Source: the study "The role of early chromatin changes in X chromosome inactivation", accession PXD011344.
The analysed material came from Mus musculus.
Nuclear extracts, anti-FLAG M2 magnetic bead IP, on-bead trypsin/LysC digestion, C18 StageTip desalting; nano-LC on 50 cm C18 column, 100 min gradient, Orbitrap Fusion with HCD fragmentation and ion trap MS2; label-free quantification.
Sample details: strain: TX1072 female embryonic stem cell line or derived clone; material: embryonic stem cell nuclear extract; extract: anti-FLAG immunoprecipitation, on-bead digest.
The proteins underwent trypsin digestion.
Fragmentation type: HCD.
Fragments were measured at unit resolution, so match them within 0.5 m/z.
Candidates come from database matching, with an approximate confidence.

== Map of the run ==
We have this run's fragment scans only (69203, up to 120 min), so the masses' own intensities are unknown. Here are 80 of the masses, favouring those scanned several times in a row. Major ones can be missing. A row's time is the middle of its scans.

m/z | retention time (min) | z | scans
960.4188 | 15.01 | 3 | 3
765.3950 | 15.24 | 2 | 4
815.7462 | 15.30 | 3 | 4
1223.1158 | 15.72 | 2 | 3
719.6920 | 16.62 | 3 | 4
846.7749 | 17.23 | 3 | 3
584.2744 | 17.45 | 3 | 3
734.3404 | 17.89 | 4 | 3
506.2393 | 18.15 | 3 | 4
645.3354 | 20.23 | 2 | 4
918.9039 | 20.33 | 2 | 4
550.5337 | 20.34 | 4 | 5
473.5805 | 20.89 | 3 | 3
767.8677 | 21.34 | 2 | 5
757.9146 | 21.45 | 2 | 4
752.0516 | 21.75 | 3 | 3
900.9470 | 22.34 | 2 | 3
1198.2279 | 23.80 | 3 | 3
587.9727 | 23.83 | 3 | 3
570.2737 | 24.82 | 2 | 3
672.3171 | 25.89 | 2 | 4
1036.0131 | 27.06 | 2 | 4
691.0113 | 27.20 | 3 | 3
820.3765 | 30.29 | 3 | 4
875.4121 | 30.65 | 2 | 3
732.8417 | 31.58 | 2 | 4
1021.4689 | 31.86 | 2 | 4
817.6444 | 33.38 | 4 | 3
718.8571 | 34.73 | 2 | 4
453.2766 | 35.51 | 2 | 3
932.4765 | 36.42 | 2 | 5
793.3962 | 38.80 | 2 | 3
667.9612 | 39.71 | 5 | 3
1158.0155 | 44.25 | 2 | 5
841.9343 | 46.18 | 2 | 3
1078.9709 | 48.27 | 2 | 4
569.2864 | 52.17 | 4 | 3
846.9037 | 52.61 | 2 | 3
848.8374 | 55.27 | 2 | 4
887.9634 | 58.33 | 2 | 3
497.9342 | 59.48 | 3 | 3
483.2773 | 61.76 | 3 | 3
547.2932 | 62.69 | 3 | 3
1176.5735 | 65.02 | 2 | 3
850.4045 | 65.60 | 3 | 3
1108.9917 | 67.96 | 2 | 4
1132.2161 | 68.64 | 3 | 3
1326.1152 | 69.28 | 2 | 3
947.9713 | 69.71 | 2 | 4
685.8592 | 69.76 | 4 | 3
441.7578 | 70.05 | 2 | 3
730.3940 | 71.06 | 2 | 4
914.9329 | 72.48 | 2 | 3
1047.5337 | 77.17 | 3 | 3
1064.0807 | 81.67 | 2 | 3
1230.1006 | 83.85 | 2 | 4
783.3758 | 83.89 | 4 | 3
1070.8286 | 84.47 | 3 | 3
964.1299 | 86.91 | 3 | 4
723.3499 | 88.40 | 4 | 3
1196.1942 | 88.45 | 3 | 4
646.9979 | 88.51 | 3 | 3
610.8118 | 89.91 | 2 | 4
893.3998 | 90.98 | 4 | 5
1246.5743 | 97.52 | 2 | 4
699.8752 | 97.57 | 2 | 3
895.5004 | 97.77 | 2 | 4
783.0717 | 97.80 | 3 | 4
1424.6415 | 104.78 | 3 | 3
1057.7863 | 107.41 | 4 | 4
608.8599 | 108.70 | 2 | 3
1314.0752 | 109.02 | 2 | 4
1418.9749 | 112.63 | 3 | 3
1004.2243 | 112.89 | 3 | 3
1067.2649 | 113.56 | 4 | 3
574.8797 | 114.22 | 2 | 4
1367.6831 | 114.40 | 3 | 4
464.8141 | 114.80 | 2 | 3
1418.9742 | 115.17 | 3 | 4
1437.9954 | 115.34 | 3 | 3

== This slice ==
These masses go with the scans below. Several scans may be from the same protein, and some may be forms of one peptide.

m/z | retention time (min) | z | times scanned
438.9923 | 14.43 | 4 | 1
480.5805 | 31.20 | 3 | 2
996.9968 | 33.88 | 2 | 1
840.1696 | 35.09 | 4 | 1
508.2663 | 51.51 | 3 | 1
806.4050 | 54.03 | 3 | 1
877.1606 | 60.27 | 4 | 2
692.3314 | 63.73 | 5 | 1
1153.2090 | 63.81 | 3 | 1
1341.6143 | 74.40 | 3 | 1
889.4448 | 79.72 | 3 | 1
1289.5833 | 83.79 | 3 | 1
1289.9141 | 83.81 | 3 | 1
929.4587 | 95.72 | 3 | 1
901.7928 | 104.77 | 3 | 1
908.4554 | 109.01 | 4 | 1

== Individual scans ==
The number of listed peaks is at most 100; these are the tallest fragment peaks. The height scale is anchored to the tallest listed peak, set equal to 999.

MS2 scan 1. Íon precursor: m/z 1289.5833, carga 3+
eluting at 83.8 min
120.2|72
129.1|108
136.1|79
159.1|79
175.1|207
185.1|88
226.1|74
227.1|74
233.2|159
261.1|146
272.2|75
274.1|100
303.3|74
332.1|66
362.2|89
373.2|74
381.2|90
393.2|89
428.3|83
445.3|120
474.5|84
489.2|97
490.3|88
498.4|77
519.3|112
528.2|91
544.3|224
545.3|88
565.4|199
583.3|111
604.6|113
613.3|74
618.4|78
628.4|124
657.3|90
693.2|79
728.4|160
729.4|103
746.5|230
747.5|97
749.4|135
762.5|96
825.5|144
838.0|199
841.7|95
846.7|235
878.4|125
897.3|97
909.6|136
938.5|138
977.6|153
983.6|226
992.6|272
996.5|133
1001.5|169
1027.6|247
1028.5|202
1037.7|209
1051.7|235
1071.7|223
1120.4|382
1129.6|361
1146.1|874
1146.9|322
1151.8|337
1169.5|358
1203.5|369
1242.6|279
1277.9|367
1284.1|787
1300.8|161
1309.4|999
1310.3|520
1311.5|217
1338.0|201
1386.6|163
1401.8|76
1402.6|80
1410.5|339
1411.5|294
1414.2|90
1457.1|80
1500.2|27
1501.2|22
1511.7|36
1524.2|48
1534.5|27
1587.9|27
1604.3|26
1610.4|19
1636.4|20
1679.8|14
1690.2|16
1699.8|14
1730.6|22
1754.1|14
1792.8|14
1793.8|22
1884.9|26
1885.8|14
Assigned peaks: 120.2: immonium F; 159.1: immonium W; 175.1: y1; 233.2: a2; 261.1: b2; 303.3: y2; 362.2: b3; 445.3: b4-H2O; 489.2: y3; 565.4: y8++; 618.4: y4; 693.2: b6; 749.4: y5; 846.7: y13++; 878.4: y6; 977.6: y15++; 992.6: y7; 1129.6: y8; 1151.8: y18++; 1169.5: y29+++; 1242.6: y9; 1309.4: y21++; 1338.0: y22++; 1401.8: y23++; 1587.9: y26++
Plausible peptides:
  LFTTTEQDEQGSKVSDFFDQSSFLHNEMEWQR	99%
Protein: Inositol 1,4,5-trisphosphate-gated calcium channel ITPR3 (Itpr3, P70227)

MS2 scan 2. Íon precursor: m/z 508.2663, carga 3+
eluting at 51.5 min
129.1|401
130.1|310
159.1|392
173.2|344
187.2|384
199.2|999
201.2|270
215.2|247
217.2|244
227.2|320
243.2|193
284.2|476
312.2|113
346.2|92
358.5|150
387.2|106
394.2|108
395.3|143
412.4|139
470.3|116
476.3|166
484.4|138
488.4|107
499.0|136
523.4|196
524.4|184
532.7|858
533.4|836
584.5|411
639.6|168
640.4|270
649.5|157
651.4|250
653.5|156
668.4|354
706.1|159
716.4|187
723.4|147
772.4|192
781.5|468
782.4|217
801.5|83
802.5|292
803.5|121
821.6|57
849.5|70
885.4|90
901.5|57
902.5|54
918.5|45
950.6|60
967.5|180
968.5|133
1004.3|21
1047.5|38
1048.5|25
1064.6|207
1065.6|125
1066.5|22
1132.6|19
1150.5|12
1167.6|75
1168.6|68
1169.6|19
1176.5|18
Assigned peaks: 129.1: y1-H2O; 159.1: immonium W; 199.2: a2; 227.2: b2; 284.2: y2; 394.2: y3-H2O; 395.3: y3-NH3; 412.4: y3; 484.4: y7++; 532.7: y8++; 584.5: y9++; 651.4: y5-NH3; 668.4: y5; 781.5: y6; 782.4: y6 isotope; 950.6: y7-NH3; 967.5: y7; 968.5: y7 isotope; 1047.5: y8-NH3; 1048.5: y8-NH3 isotope; 1064.6: y8; 1065.6: y8 isotope; 1167.6: y9; 1168.6: y9 isotope
Plausible peptides:
  LLECPWLQQQHK	99%
Protein: Inositol 1,4,5-trisphosphate-gated calcium channel ITPR3 (Itpr3, P70227)

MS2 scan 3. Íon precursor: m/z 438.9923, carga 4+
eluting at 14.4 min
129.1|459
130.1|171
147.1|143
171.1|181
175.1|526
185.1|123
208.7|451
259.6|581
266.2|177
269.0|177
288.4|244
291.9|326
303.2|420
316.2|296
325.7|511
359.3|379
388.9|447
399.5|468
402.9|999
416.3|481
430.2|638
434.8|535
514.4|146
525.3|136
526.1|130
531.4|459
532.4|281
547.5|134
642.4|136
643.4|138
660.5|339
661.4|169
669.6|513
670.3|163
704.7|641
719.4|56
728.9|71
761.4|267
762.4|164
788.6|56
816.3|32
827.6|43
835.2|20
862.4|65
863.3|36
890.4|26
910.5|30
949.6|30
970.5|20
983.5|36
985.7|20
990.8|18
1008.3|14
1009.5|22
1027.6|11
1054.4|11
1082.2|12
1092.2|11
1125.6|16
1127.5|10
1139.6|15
Assigned peaks: 129.1: a1; 175.1: y1; 208.7: y3++; 266.2: y4++; 269.0: b7+++; 288.4: y7+++; 303.2: y2; 402.9: b7++; 416.3: y3; 434.8: p-H2O++++; 531.4: y4; 547.5: b10++; 642.4: y5-H2O; 643.4: y5-NH3; 660.5: y5 or b12-H2O++; 669.6: b12++; 761.4: y6; 762.4: y6 isotope; 862.4: y7; 863.3: y7 isotope; 949.6: y8
Plausible peptides:
  RGRPISHSTTEDLKR	99%
Protein: ESF1 homolog (Esf1, Q3V1V3)

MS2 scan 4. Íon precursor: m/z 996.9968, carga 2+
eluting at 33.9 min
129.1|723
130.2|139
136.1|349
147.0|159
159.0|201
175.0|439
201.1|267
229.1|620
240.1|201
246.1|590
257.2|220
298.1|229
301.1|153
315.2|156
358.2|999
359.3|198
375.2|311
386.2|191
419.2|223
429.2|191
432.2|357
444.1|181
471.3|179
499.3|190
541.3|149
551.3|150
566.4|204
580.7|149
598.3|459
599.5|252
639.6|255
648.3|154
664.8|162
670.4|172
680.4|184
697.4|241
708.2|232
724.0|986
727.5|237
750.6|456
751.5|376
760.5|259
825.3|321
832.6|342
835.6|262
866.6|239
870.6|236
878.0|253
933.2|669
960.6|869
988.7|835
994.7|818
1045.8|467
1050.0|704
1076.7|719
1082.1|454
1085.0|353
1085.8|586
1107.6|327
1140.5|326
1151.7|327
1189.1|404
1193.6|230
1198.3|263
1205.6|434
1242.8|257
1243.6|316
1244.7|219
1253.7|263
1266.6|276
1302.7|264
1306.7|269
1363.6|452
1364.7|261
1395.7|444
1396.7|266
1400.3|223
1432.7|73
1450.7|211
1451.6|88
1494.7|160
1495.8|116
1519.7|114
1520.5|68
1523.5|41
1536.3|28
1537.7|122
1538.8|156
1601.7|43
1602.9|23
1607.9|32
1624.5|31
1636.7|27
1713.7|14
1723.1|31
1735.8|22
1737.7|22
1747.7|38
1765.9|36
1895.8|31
Assigned peaks: 175.0: y1; 229.1: a2; 240.1: b2-NH3; 246.1: y2; 257.2: b2; 358.2: a3; 386.2: b3; 471.3: a4; 499.3: b4; 598.3: b5; 724.0: b12++; 727.5: b6; 760.5: y7; 825.3: b7-NH3; 933.2: y16++; 1151.7: y10; 1266.6: y11; 1395.7: y12; 1396.7: y12 isotope; 1494.7: y13; 1495.8: y13 isotope; 1607.9: y14; 1747.7: b15
Plausible peptides:
  KKELVEDDFEVNVSDAR	99%
Protein: ESF1 homolog (Esf1, Q3V1V3)

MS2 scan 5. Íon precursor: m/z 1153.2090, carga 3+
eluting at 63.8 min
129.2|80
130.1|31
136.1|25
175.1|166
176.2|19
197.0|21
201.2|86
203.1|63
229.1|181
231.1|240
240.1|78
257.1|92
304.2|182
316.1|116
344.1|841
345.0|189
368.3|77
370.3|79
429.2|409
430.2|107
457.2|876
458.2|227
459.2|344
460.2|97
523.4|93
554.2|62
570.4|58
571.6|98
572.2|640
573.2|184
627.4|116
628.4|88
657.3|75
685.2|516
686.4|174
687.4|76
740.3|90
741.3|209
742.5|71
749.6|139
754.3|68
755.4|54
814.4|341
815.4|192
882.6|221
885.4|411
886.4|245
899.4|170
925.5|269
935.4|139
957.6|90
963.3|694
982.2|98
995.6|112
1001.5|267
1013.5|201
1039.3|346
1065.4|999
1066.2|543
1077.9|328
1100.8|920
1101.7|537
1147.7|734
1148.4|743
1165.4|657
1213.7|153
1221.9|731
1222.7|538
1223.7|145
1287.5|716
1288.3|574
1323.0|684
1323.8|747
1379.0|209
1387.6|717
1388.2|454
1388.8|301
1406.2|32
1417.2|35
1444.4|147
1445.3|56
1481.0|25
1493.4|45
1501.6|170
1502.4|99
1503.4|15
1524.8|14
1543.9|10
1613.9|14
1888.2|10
Assigned peaks: 136.1: immonium Y; 175.1: y1; 201.2: a2; 229.1: b2; 304.2: y2; 316.1: a3; 344.1: b3; 429.2: a4; 457.2: b4; 458.2: b4 isotope; 554.2: b5-H2O; 570.4: y4; 572.2: b5; 573.2: b5 isotope; 627.4: y5; 657.3: a6; 685.2: b6; 686.4: b6 isotope; 741.3: y6; 742.5: y6 isotope; 749.6: y13++; 814.4: b7; 815.4: b7 isotope; 885.4: b8; 886.4: b8 isotope; 899.4: y8; 935.4: y16++; 1001.5: y26+++; 1013.5: y9; 1065.4: y18++; 1100.8: y19++; 1165.4: y20++; 1221.9: y21++; 1287.5: y22++; 1323.0: y23++; 1323.8: b23++; 1387.6: y24++; 1501.6: y26++
Plausible peptides:
  [Acetyl]-ADDIDIEAMLEAPYKKDENKLNSANGHEER	99%
Protein: RNA-binding protein 39 (Rbm39, Q8VH51)

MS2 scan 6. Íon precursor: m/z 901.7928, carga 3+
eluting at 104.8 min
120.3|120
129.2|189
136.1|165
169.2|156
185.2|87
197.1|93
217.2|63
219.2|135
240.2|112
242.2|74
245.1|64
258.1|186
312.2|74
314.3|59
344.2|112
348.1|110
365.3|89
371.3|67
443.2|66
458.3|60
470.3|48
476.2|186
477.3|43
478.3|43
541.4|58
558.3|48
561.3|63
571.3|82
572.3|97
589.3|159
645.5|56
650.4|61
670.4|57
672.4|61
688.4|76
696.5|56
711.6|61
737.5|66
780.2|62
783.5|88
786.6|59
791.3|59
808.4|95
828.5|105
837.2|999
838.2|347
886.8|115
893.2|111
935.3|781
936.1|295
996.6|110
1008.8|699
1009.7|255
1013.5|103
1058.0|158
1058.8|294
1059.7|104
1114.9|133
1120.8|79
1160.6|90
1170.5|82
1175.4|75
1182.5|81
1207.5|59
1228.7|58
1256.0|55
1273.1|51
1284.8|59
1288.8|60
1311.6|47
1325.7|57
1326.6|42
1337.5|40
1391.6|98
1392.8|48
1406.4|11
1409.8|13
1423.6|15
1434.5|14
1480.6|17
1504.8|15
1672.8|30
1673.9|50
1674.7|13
Assigned peaks: 120.3: immonium F; 219.2: b2; 312.2: y2; 348.1: b3; 458.3: b4-H2O; 476.2: b4; 477.3: b4 isotope; 541.4: y4; 561.3: a5; 571.3: b5-H2O; 572.3: b5-NH3; 589.3: b5; 688.4: b6; 696.5: y11++; 837.2: y14++; 886.8: y15++; 935.3: y16++; 996.6: y8-NH3; 1008.8: y17++; 1013.5: y8 or b9-H2O; 1058.0: y18++; 1114.9: y19++; 1160.6: y9; 1288.8: y10; 1391.6: y11; 1392.8: y11 isotope; 1504.8: y12; 1673.9: b15-NH3; 1674.7: b15-NH3 isotope
Plausible peptides:
  SMEQIVFPVPAICQFLTEETKHR	99%
Protein: Inositol 1,4,5-trisphosphate-gated calcium channel ITPR3 (Itpr3, P70227)

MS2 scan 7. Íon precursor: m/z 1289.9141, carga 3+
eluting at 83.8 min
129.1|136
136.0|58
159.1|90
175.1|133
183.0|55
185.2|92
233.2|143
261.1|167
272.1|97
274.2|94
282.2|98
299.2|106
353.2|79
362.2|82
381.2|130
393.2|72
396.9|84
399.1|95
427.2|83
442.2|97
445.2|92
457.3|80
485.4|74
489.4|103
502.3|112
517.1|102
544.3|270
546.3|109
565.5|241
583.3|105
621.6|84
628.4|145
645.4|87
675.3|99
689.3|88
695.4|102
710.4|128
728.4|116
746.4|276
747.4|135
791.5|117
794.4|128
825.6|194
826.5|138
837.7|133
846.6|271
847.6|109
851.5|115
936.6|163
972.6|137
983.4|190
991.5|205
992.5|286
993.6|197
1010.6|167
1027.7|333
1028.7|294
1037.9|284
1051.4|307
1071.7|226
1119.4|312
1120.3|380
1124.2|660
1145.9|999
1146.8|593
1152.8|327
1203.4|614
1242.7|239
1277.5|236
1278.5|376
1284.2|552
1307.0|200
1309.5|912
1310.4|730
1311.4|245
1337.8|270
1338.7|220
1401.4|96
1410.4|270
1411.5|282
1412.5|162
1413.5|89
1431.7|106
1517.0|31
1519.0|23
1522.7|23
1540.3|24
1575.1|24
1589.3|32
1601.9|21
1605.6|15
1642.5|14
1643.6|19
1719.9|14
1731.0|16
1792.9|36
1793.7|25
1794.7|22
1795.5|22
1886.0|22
Assigned peaks: 159.1: immonium W; 175.1: y1; 233.2: a2; 261.1: b2; 362.2: b3; 489.4: y3; 565.5: y8++; 695.4: y10++ or y16-H2O+++; 846.6: y13++; 936.6: b8; 992.5: y7; 993.6: y7 isotope; 1051.4: y16++; 1152.8: b20++; 1242.7: y9; 1309.5: y21++; 1337.8: y22++ or b12; 1886.0: a17
Plausible peptides:
  LFTTTEQDEQGSKVSDFFDQSSFLHNEMEWQR at M+1	95%
Protein: Inositol 1,4,5-trisphosphate-gated calcium channel ITPR3 (Itpr3, P70227)

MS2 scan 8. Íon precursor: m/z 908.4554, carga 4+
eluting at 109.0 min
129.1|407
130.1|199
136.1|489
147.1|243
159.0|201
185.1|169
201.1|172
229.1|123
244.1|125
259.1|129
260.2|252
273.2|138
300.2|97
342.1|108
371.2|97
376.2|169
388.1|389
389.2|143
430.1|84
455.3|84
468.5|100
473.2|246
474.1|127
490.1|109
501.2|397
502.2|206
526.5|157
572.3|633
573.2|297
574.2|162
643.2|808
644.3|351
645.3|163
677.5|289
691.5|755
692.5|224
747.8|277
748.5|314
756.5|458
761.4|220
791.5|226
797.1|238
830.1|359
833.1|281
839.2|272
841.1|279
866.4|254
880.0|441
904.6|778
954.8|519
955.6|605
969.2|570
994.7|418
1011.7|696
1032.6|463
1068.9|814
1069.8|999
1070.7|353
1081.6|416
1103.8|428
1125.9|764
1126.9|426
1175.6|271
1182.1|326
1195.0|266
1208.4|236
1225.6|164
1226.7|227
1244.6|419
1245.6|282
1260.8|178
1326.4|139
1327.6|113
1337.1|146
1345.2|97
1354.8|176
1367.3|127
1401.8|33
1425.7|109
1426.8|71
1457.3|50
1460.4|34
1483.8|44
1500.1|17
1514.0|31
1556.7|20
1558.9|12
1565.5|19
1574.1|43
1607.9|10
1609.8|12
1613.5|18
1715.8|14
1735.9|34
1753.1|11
Assigned peaks: 129.1: y1-H2O; 136.1: immonium Y; 147.1: y1; 260.2: y2; 526.5: y9++; 691.5: b12++; 791.5: b14++; 866.4: y7; 880.0: b25+++; 969.2: y18++; 994.7: y8; 1011.7: b18++; 1081.6: b10; 1103.8: b20++; 1125.9: y21++; 1244.6: b11; 1245.6: b11 isotope; 1354.8: y12; 1425.7: y13; 1426.8: y13 isotope
Plausible peptides:
  DGVEDHSPLMYHISLVDLLAACAEGKNVYTEIK	99%
Protein: Inositol 1,4,5-trisphosphate-gated calcium channel ITPR3 (Itpr3, P70227)

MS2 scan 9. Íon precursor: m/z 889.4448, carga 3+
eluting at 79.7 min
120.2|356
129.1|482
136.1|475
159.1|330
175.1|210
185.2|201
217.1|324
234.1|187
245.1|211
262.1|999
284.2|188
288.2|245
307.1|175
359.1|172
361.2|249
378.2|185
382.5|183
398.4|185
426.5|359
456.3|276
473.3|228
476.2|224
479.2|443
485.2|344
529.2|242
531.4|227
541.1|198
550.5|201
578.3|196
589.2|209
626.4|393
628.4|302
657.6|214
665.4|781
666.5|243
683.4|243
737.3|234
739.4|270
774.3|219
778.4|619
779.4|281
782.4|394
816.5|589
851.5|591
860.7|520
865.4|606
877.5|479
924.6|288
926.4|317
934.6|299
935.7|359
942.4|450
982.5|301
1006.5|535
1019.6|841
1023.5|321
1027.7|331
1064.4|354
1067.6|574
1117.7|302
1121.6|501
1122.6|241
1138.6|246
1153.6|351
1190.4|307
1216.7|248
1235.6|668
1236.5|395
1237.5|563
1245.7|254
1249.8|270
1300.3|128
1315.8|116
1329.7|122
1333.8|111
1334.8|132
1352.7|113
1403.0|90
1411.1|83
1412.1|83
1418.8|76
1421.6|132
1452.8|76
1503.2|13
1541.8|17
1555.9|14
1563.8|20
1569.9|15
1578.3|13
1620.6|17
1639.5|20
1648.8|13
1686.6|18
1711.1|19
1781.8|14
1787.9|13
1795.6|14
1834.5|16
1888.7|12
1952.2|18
Assigned peaks: 120.2: immonium F; 129.1: y1-H2O; 234.1: a2; 245.1: b2-NH3; 262.1: b2; 307.1: y3; 359.1: b6++; 361.2: b3; 378.2: y4; 476.2: b4; 479.2: y5; 578.3: y6; 589.2: b5; 665.4: y7; 666.5: y7 isotope; 778.4: y8; 779.4: y8 isotope; 816.5: b7; 877.5: y9; 926.4: y18++; 1006.5: y10; 1027.7: b9; 1121.6: y11; 1122.6: y11 isotope; 1153.6: y22++; 1235.6: y12; 1236.5: y12 isotope; 1245.7: b11; 1334.8: y13; 1421.6: y14
Plausible peptides:
  FNVDLKVPNAM[Oxidation]SVNDEVLSVTACGK	99%
Protein: Murinoglobulin-1 (Mug1, P28665)

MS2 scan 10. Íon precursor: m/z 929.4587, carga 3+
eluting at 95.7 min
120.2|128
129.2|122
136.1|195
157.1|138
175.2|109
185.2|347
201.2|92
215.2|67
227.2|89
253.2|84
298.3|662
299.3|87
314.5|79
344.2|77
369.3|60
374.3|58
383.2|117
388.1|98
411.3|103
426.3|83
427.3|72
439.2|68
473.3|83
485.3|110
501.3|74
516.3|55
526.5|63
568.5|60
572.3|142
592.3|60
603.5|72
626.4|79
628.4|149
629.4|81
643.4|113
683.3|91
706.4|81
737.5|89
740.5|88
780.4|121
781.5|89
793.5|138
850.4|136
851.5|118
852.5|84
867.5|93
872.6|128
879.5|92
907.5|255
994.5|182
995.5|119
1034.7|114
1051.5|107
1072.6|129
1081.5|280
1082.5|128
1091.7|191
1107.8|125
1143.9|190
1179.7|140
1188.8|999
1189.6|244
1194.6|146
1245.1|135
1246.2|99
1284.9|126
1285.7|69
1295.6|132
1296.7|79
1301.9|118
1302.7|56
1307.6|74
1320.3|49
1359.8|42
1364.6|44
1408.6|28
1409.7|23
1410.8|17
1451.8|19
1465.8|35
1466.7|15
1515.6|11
Assigned peaks: 157.1: y1-H2O or a2; 175.2: y1; 185.2: b2; 298.3: b3; 374.3: y3; 411.3: b4; 516.3: y5; 603.5: y6; 706.4: y7; 740.5: b14++; 793.5: y8; 850.4: y9; 867.5: y18++ or b8; 907.5: y10; 994.5: y11; 995.5: y11 isotope; 1081.5: y12; 1082.5: y12 isotope; 1179.7: y24-H2O++; 1188.8: y24++; 1194.6: y13; 1245.1: y25++; 1301.9: y26++; 1307.6: y14; 1408.6: b13; 1409.7: b13 isotope; 1465.8: y16; 1466.7: y16 isotope
Plausible peptides:
  AILLPMDLDAHMSALLSSGGSCSAAAQR	99%
Protein: Inositol 1,4,5-trisphosphate-gated calcium channel ITPR3 (Itpr3, P70227)

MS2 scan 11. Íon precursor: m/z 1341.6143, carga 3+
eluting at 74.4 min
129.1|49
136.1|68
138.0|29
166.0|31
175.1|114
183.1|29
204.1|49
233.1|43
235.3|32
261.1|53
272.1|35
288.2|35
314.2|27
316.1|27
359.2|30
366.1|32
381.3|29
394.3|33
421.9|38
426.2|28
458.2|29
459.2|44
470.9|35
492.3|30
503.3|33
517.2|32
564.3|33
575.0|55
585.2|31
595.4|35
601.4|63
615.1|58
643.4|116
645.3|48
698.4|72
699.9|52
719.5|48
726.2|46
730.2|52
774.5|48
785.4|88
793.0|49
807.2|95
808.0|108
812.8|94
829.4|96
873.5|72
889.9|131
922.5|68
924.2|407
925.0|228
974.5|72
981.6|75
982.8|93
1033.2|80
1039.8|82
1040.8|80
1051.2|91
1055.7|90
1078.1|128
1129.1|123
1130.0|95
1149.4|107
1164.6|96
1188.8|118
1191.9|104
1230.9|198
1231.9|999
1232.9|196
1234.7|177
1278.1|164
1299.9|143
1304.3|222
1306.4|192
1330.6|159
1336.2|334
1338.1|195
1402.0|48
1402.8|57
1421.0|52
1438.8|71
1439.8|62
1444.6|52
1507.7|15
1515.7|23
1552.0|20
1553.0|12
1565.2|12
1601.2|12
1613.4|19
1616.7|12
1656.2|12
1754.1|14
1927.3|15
Compared with scan 1, the neutral mass is about 156.09 Da heavier. The peaks in common include that scan's b2 and y1. Moved by the same mass, divided by the ion's charge: scan 1's y2 to 459.2 (y3 here), y3 to 645.3 (y4 here), y4 to 774.5 (y5 here), y8++ to 643.4 (y9++ here), y15++ to 1055.7 (y16++ here).
Assigned peaks: 175.1: y1; 233.1: a2; 261.1: b2; 459.2: y3; 564.3: b5; 575.0: y8++; 643.4: y9++; 645.3: y4; 699.9: y10++; 774.5: y5; 924.2: y14++; 1055.7: y16++; 1129.1: y17++; 1231.9: b31+++; 1304.3: b23-H2O++ or y32+++
Plausible peptides:
  LFTTTEQDEQGSKVSDFFDQSSFLHNEMEWQRR	99%
Protein: Inositol 1,4,5-trisphosphate-gated calcium channel ITPR3 (Itpr3, P70227)

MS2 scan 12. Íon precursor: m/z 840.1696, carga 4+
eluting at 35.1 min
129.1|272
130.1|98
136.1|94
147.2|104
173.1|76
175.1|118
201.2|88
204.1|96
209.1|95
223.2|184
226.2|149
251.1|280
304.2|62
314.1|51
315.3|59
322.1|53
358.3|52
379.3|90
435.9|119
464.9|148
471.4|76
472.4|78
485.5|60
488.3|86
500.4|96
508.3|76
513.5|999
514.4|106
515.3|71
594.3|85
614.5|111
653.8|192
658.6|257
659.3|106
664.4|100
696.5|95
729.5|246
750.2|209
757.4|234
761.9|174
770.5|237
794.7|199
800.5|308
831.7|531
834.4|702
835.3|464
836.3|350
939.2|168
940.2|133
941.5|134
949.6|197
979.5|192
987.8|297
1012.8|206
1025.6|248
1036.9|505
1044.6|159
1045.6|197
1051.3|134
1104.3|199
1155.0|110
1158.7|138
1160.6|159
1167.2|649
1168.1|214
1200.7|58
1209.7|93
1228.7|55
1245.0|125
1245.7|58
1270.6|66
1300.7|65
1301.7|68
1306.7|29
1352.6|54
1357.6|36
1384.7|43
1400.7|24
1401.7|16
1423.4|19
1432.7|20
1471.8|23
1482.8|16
Assigned peaks: 136.1: immonium Y; 175.1: y1; 223.2: a2; 251.1: b2; 304.2: b3-H2O; 322.1: b3; 379.3: b7++; 435.9: b8++; 464.9: y10++; 488.3: y5; 500.4: y16+++; 513.5: y11++; 594.3: b6; 614.5: y13++; 729.5: y8; 750.2: y16++; 757.4: b7; 800.5: y9; 939.2: y19++; 941.5: b9; 987.8: y20++; 1025.6: y11; 1036.9: y31+++; 1044.6: y21++; 1167.2: b22++; 1245.0: y25++; 1270.6: b12; 1384.7: b13
Plausible peptides:
  HLATGNYLAAEENPSYKGDVSDPKAAGLGAQGR	99%
Protein: Inositol 1,4,5-trisphosphate-gated calcium channel ITPR3 (Itpr3, P70227)

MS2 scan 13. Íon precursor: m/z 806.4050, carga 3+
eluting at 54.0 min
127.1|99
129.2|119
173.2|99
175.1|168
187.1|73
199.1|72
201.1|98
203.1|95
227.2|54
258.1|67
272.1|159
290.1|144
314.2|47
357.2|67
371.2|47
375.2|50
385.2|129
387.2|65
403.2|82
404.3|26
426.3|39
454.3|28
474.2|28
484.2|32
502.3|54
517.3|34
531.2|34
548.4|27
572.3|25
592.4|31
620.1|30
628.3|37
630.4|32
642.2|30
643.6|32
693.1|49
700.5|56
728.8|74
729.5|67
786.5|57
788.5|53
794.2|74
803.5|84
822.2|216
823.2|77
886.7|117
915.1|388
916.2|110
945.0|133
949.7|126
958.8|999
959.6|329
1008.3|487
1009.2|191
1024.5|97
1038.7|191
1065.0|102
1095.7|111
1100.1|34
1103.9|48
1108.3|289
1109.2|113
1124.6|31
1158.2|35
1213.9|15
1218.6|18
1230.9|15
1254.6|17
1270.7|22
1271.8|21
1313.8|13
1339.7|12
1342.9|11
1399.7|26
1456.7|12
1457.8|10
Assigned peaks: 129.2: y1-H2O; 175.1: a2; 203.1: b2; 258.1: y2-H2O; 272.1: b3-H2O; 290.1: b3; 375.2: a4; 385.2: b4-H2O; 387.2: y3-NH3; 403.2: b4; 484.2: b5-H2O; 502.3: b5; 517.3: y4; 548.4: y14+++; 628.3: b7-H2O; 630.4: y5; 700.5: y11++; 728.8: y12++; 786.5: y6; 822.2: y14++; 886.7: y15++; 915.1: y16++; 949.7: y17-H2O++; 958.8: y17++; 1008.3: y18++; 1065.0: y19++; 1108.3: y20++; 1124.6: y9-H2O; 1270.7: y10; 1271.8: y10 isotope; 1399.7: y11; 1456.7: y12; 1457.8: y12 isotope
Plausible peptides:
  AMSLVSGEGEGEQNEIRILQEK	99%
Protein: Inositol 1,4,5-trisphosphate-gated calcium channel ITPR3 (Itpr3, P70227)

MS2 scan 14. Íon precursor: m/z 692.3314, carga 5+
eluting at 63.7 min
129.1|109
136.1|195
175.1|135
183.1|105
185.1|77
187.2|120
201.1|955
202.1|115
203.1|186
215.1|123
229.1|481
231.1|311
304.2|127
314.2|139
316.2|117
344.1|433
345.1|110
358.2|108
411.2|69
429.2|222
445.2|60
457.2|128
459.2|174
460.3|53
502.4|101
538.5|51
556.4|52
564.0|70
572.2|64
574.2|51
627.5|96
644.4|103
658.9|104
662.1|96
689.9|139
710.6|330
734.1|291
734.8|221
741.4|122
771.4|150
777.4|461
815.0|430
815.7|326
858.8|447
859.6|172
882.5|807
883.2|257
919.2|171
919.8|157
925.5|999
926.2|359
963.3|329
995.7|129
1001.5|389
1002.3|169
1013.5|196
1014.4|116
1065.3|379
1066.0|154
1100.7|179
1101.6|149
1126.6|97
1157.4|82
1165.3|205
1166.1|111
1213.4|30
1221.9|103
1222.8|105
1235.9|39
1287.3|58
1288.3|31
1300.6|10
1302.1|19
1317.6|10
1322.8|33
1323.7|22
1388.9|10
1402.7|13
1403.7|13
The same neutral mass as scan 5, in a different charge state and at about the same time. The peaks in common include scan 5's y9, y18++, y19++, y20++, y21++, y22++, y23++ and y26+++.
Assigned peaks: 136.1: immonium Y; 175.1: y1; 201.1: a2; 229.1: b2; 304.2: y2; 314.2: y5++; 316.2: a3; 344.1: b3; 429.2: a4; 457.2: b4; 564.0: y10++; 572.2: b5; 627.5: y5; 710.6: y18+++; 734.1: y19+++; 741.4: y6; 777.4: y20+++; 815.0: y21+++; 925.5: y24+++; 1001.5: y26+++; 1013.5: y9; 1014.4: y9 isotope; 1065.3: y18++; 1100.7: y19++; 1126.6: y10; 1165.3: y20++; 1221.9: y21++; 1287.3: y22++; 1322.8: y23++
Plausible peptides:
  [Acetyl]-ADDIDIEAMLEAPYKKDENKLNSANGHEER	99%
Protein: RNA-binding protein 39 (Rbm39, Q8VH51)

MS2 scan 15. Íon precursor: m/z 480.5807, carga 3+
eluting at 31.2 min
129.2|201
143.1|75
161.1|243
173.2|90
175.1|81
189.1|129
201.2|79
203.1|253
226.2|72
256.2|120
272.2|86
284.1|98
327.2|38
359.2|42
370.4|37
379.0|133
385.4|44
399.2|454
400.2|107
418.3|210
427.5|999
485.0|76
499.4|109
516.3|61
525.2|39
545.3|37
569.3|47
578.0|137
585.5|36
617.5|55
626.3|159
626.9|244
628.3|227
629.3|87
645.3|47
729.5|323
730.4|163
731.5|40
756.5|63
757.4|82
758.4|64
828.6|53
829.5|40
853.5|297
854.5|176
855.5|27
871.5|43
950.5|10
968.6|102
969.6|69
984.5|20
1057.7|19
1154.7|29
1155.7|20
Assigned peaks: 161.1: a2; 175.1: y1; 189.1: b2; 272.2: y2; 379.0: y6++; 385.4: y3; 418.3: y7-H2O++ or y10+++; 427.5: y7++; 485.0: y8++; 499.4: y4; 578.0: y9++; 617.5: y10-H2O++; 626.3: y10++; 628.3: y5; 629.3: y5 isotope; 756.5: y6; 853.5: y7; 854.5: y7 isotope; 950.5: y8-H2O; 968.6: y8; 969.6: y8 isotope; 1154.7: y9; 1155.7: y9 isotope
Plausible peptides:
  TSPWDPKENLPR	99%
Protein: Pre-rRNA-processing protein TSR1 homolog (Tsr1, Q5SWD9)

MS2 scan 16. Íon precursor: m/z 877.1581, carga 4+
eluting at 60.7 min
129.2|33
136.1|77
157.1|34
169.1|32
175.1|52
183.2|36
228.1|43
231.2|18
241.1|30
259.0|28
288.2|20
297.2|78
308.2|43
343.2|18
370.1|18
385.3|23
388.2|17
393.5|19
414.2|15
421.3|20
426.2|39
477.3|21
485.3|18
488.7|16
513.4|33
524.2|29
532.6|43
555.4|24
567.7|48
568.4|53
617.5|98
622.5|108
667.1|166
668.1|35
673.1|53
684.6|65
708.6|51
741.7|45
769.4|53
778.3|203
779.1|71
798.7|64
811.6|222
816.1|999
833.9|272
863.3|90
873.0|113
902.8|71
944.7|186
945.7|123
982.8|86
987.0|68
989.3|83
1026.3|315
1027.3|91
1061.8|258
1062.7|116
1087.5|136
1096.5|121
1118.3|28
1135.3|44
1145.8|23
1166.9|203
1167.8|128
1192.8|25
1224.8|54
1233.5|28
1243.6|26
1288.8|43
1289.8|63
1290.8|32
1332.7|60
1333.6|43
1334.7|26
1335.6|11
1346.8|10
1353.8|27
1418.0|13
Assigned peaks: 136.1: immonium Y; 228.1: b3-H2O; 343.2: b4; 414.2: b5; 524.2: b6-H2O; 622.5: y10++; 769.4: y6-NH3; 863.3: y14++; 873.0: p-H2O++++; 944.7: y15++; 989.3: y24+++; 1026.3: y16++; 1061.8: y17++; 1087.5: y27+++; 1224.8: y20++; 1243.6: y10; 1353.8: y22++
Plausible peptides:
  SSAPAQEEEEDPLAYYEN[Deamidated]HTSQIEIVRQDR	50%
  SSAPAQEEEEDPLAYYENHTSQIEIVRQ[Deamidated]DR	15%
  SSAPAQEEEEDPLAYYENHTSQ[Deamidated]IEIVRQDR	15%
  SSAPAQEEEEDPLAYYENHTSQIEIVRQDR at M+1	5%
Protein: Inositol 1,4,5-trisphosphate-gated calcium channel ITPR3 (Itpr3, P70227)

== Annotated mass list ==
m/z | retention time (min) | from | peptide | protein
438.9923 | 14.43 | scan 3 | RGRPISHSTTEDLKR | Esf1
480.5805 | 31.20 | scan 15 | TSPWDPKENLPR | Tsr1
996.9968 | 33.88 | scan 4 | KKELVEDDFEVNVSDAR | Esf1
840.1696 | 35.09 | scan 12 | HLATGNYLAAEENPSYKGDVSDPKAAGLGAQGR | Itpr3
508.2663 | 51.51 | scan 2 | LLECPWLQQQHK | Itpr3
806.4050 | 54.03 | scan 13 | AMSLVSGEGEGEQNEIRILQEK | Itpr3
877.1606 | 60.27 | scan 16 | SSAPAQEEEEDPLAYYEN[Deamidated]HTSQIEIVRQDR (modification uncertain) | Itpr3
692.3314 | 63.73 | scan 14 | [Acetyl]-ADDIDIEAMLEAPYKKDENKLNSANGHEER | Rbm39
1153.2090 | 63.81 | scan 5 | [Acetyl]-ADDIDIEAMLEAPYKKDENKLNSANGHEER | Rbm39
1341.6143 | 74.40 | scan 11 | LFTTTEQDEQGSKVSDFFDQSSFLHNEMEWQRR | Itpr3
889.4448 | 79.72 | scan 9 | FNVDLKVPNAM[Oxidation]SVNDEVLSVTACGK | Mug1
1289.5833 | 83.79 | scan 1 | LFTTTEQDEQGSKVSDFFDQSSFLHNEMEWQR | Itpr3
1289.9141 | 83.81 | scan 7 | LFTTTEQDEQGSKVSDFFDQSSFLHNEMEWQR at M+1 | Itpr3
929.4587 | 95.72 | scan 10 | AILLPMDLDAHMSALLSSGGSCSAAAQR | Itpr3
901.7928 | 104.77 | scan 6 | SMEQIVFPVPAICQFLTEETKHR | Itpr3
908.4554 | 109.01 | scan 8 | DGVEDHSPLMYHISLVDLLAACAEGKNVYTEIK | Itpr3

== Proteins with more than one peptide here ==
- Scans 1, 2, 6, 7, 8, 10, 11, 12, 13 and 16: 9 peptides of Inositol 1,4,5-trisphosphate-gated calcium channel ITPR3 (Itpr3, P70227). These scans cover residues 308-340, 1354-1386, 1508-1519, 1537-1564, 2101-2186 and 2606-2627 of its 2670 residues.
- Scans 3 and 4: 2 peptides of ESF1 homolog (Esf1, Q3V1V3). These scans cover residues 56-70 and 739-755 of its 845 residues.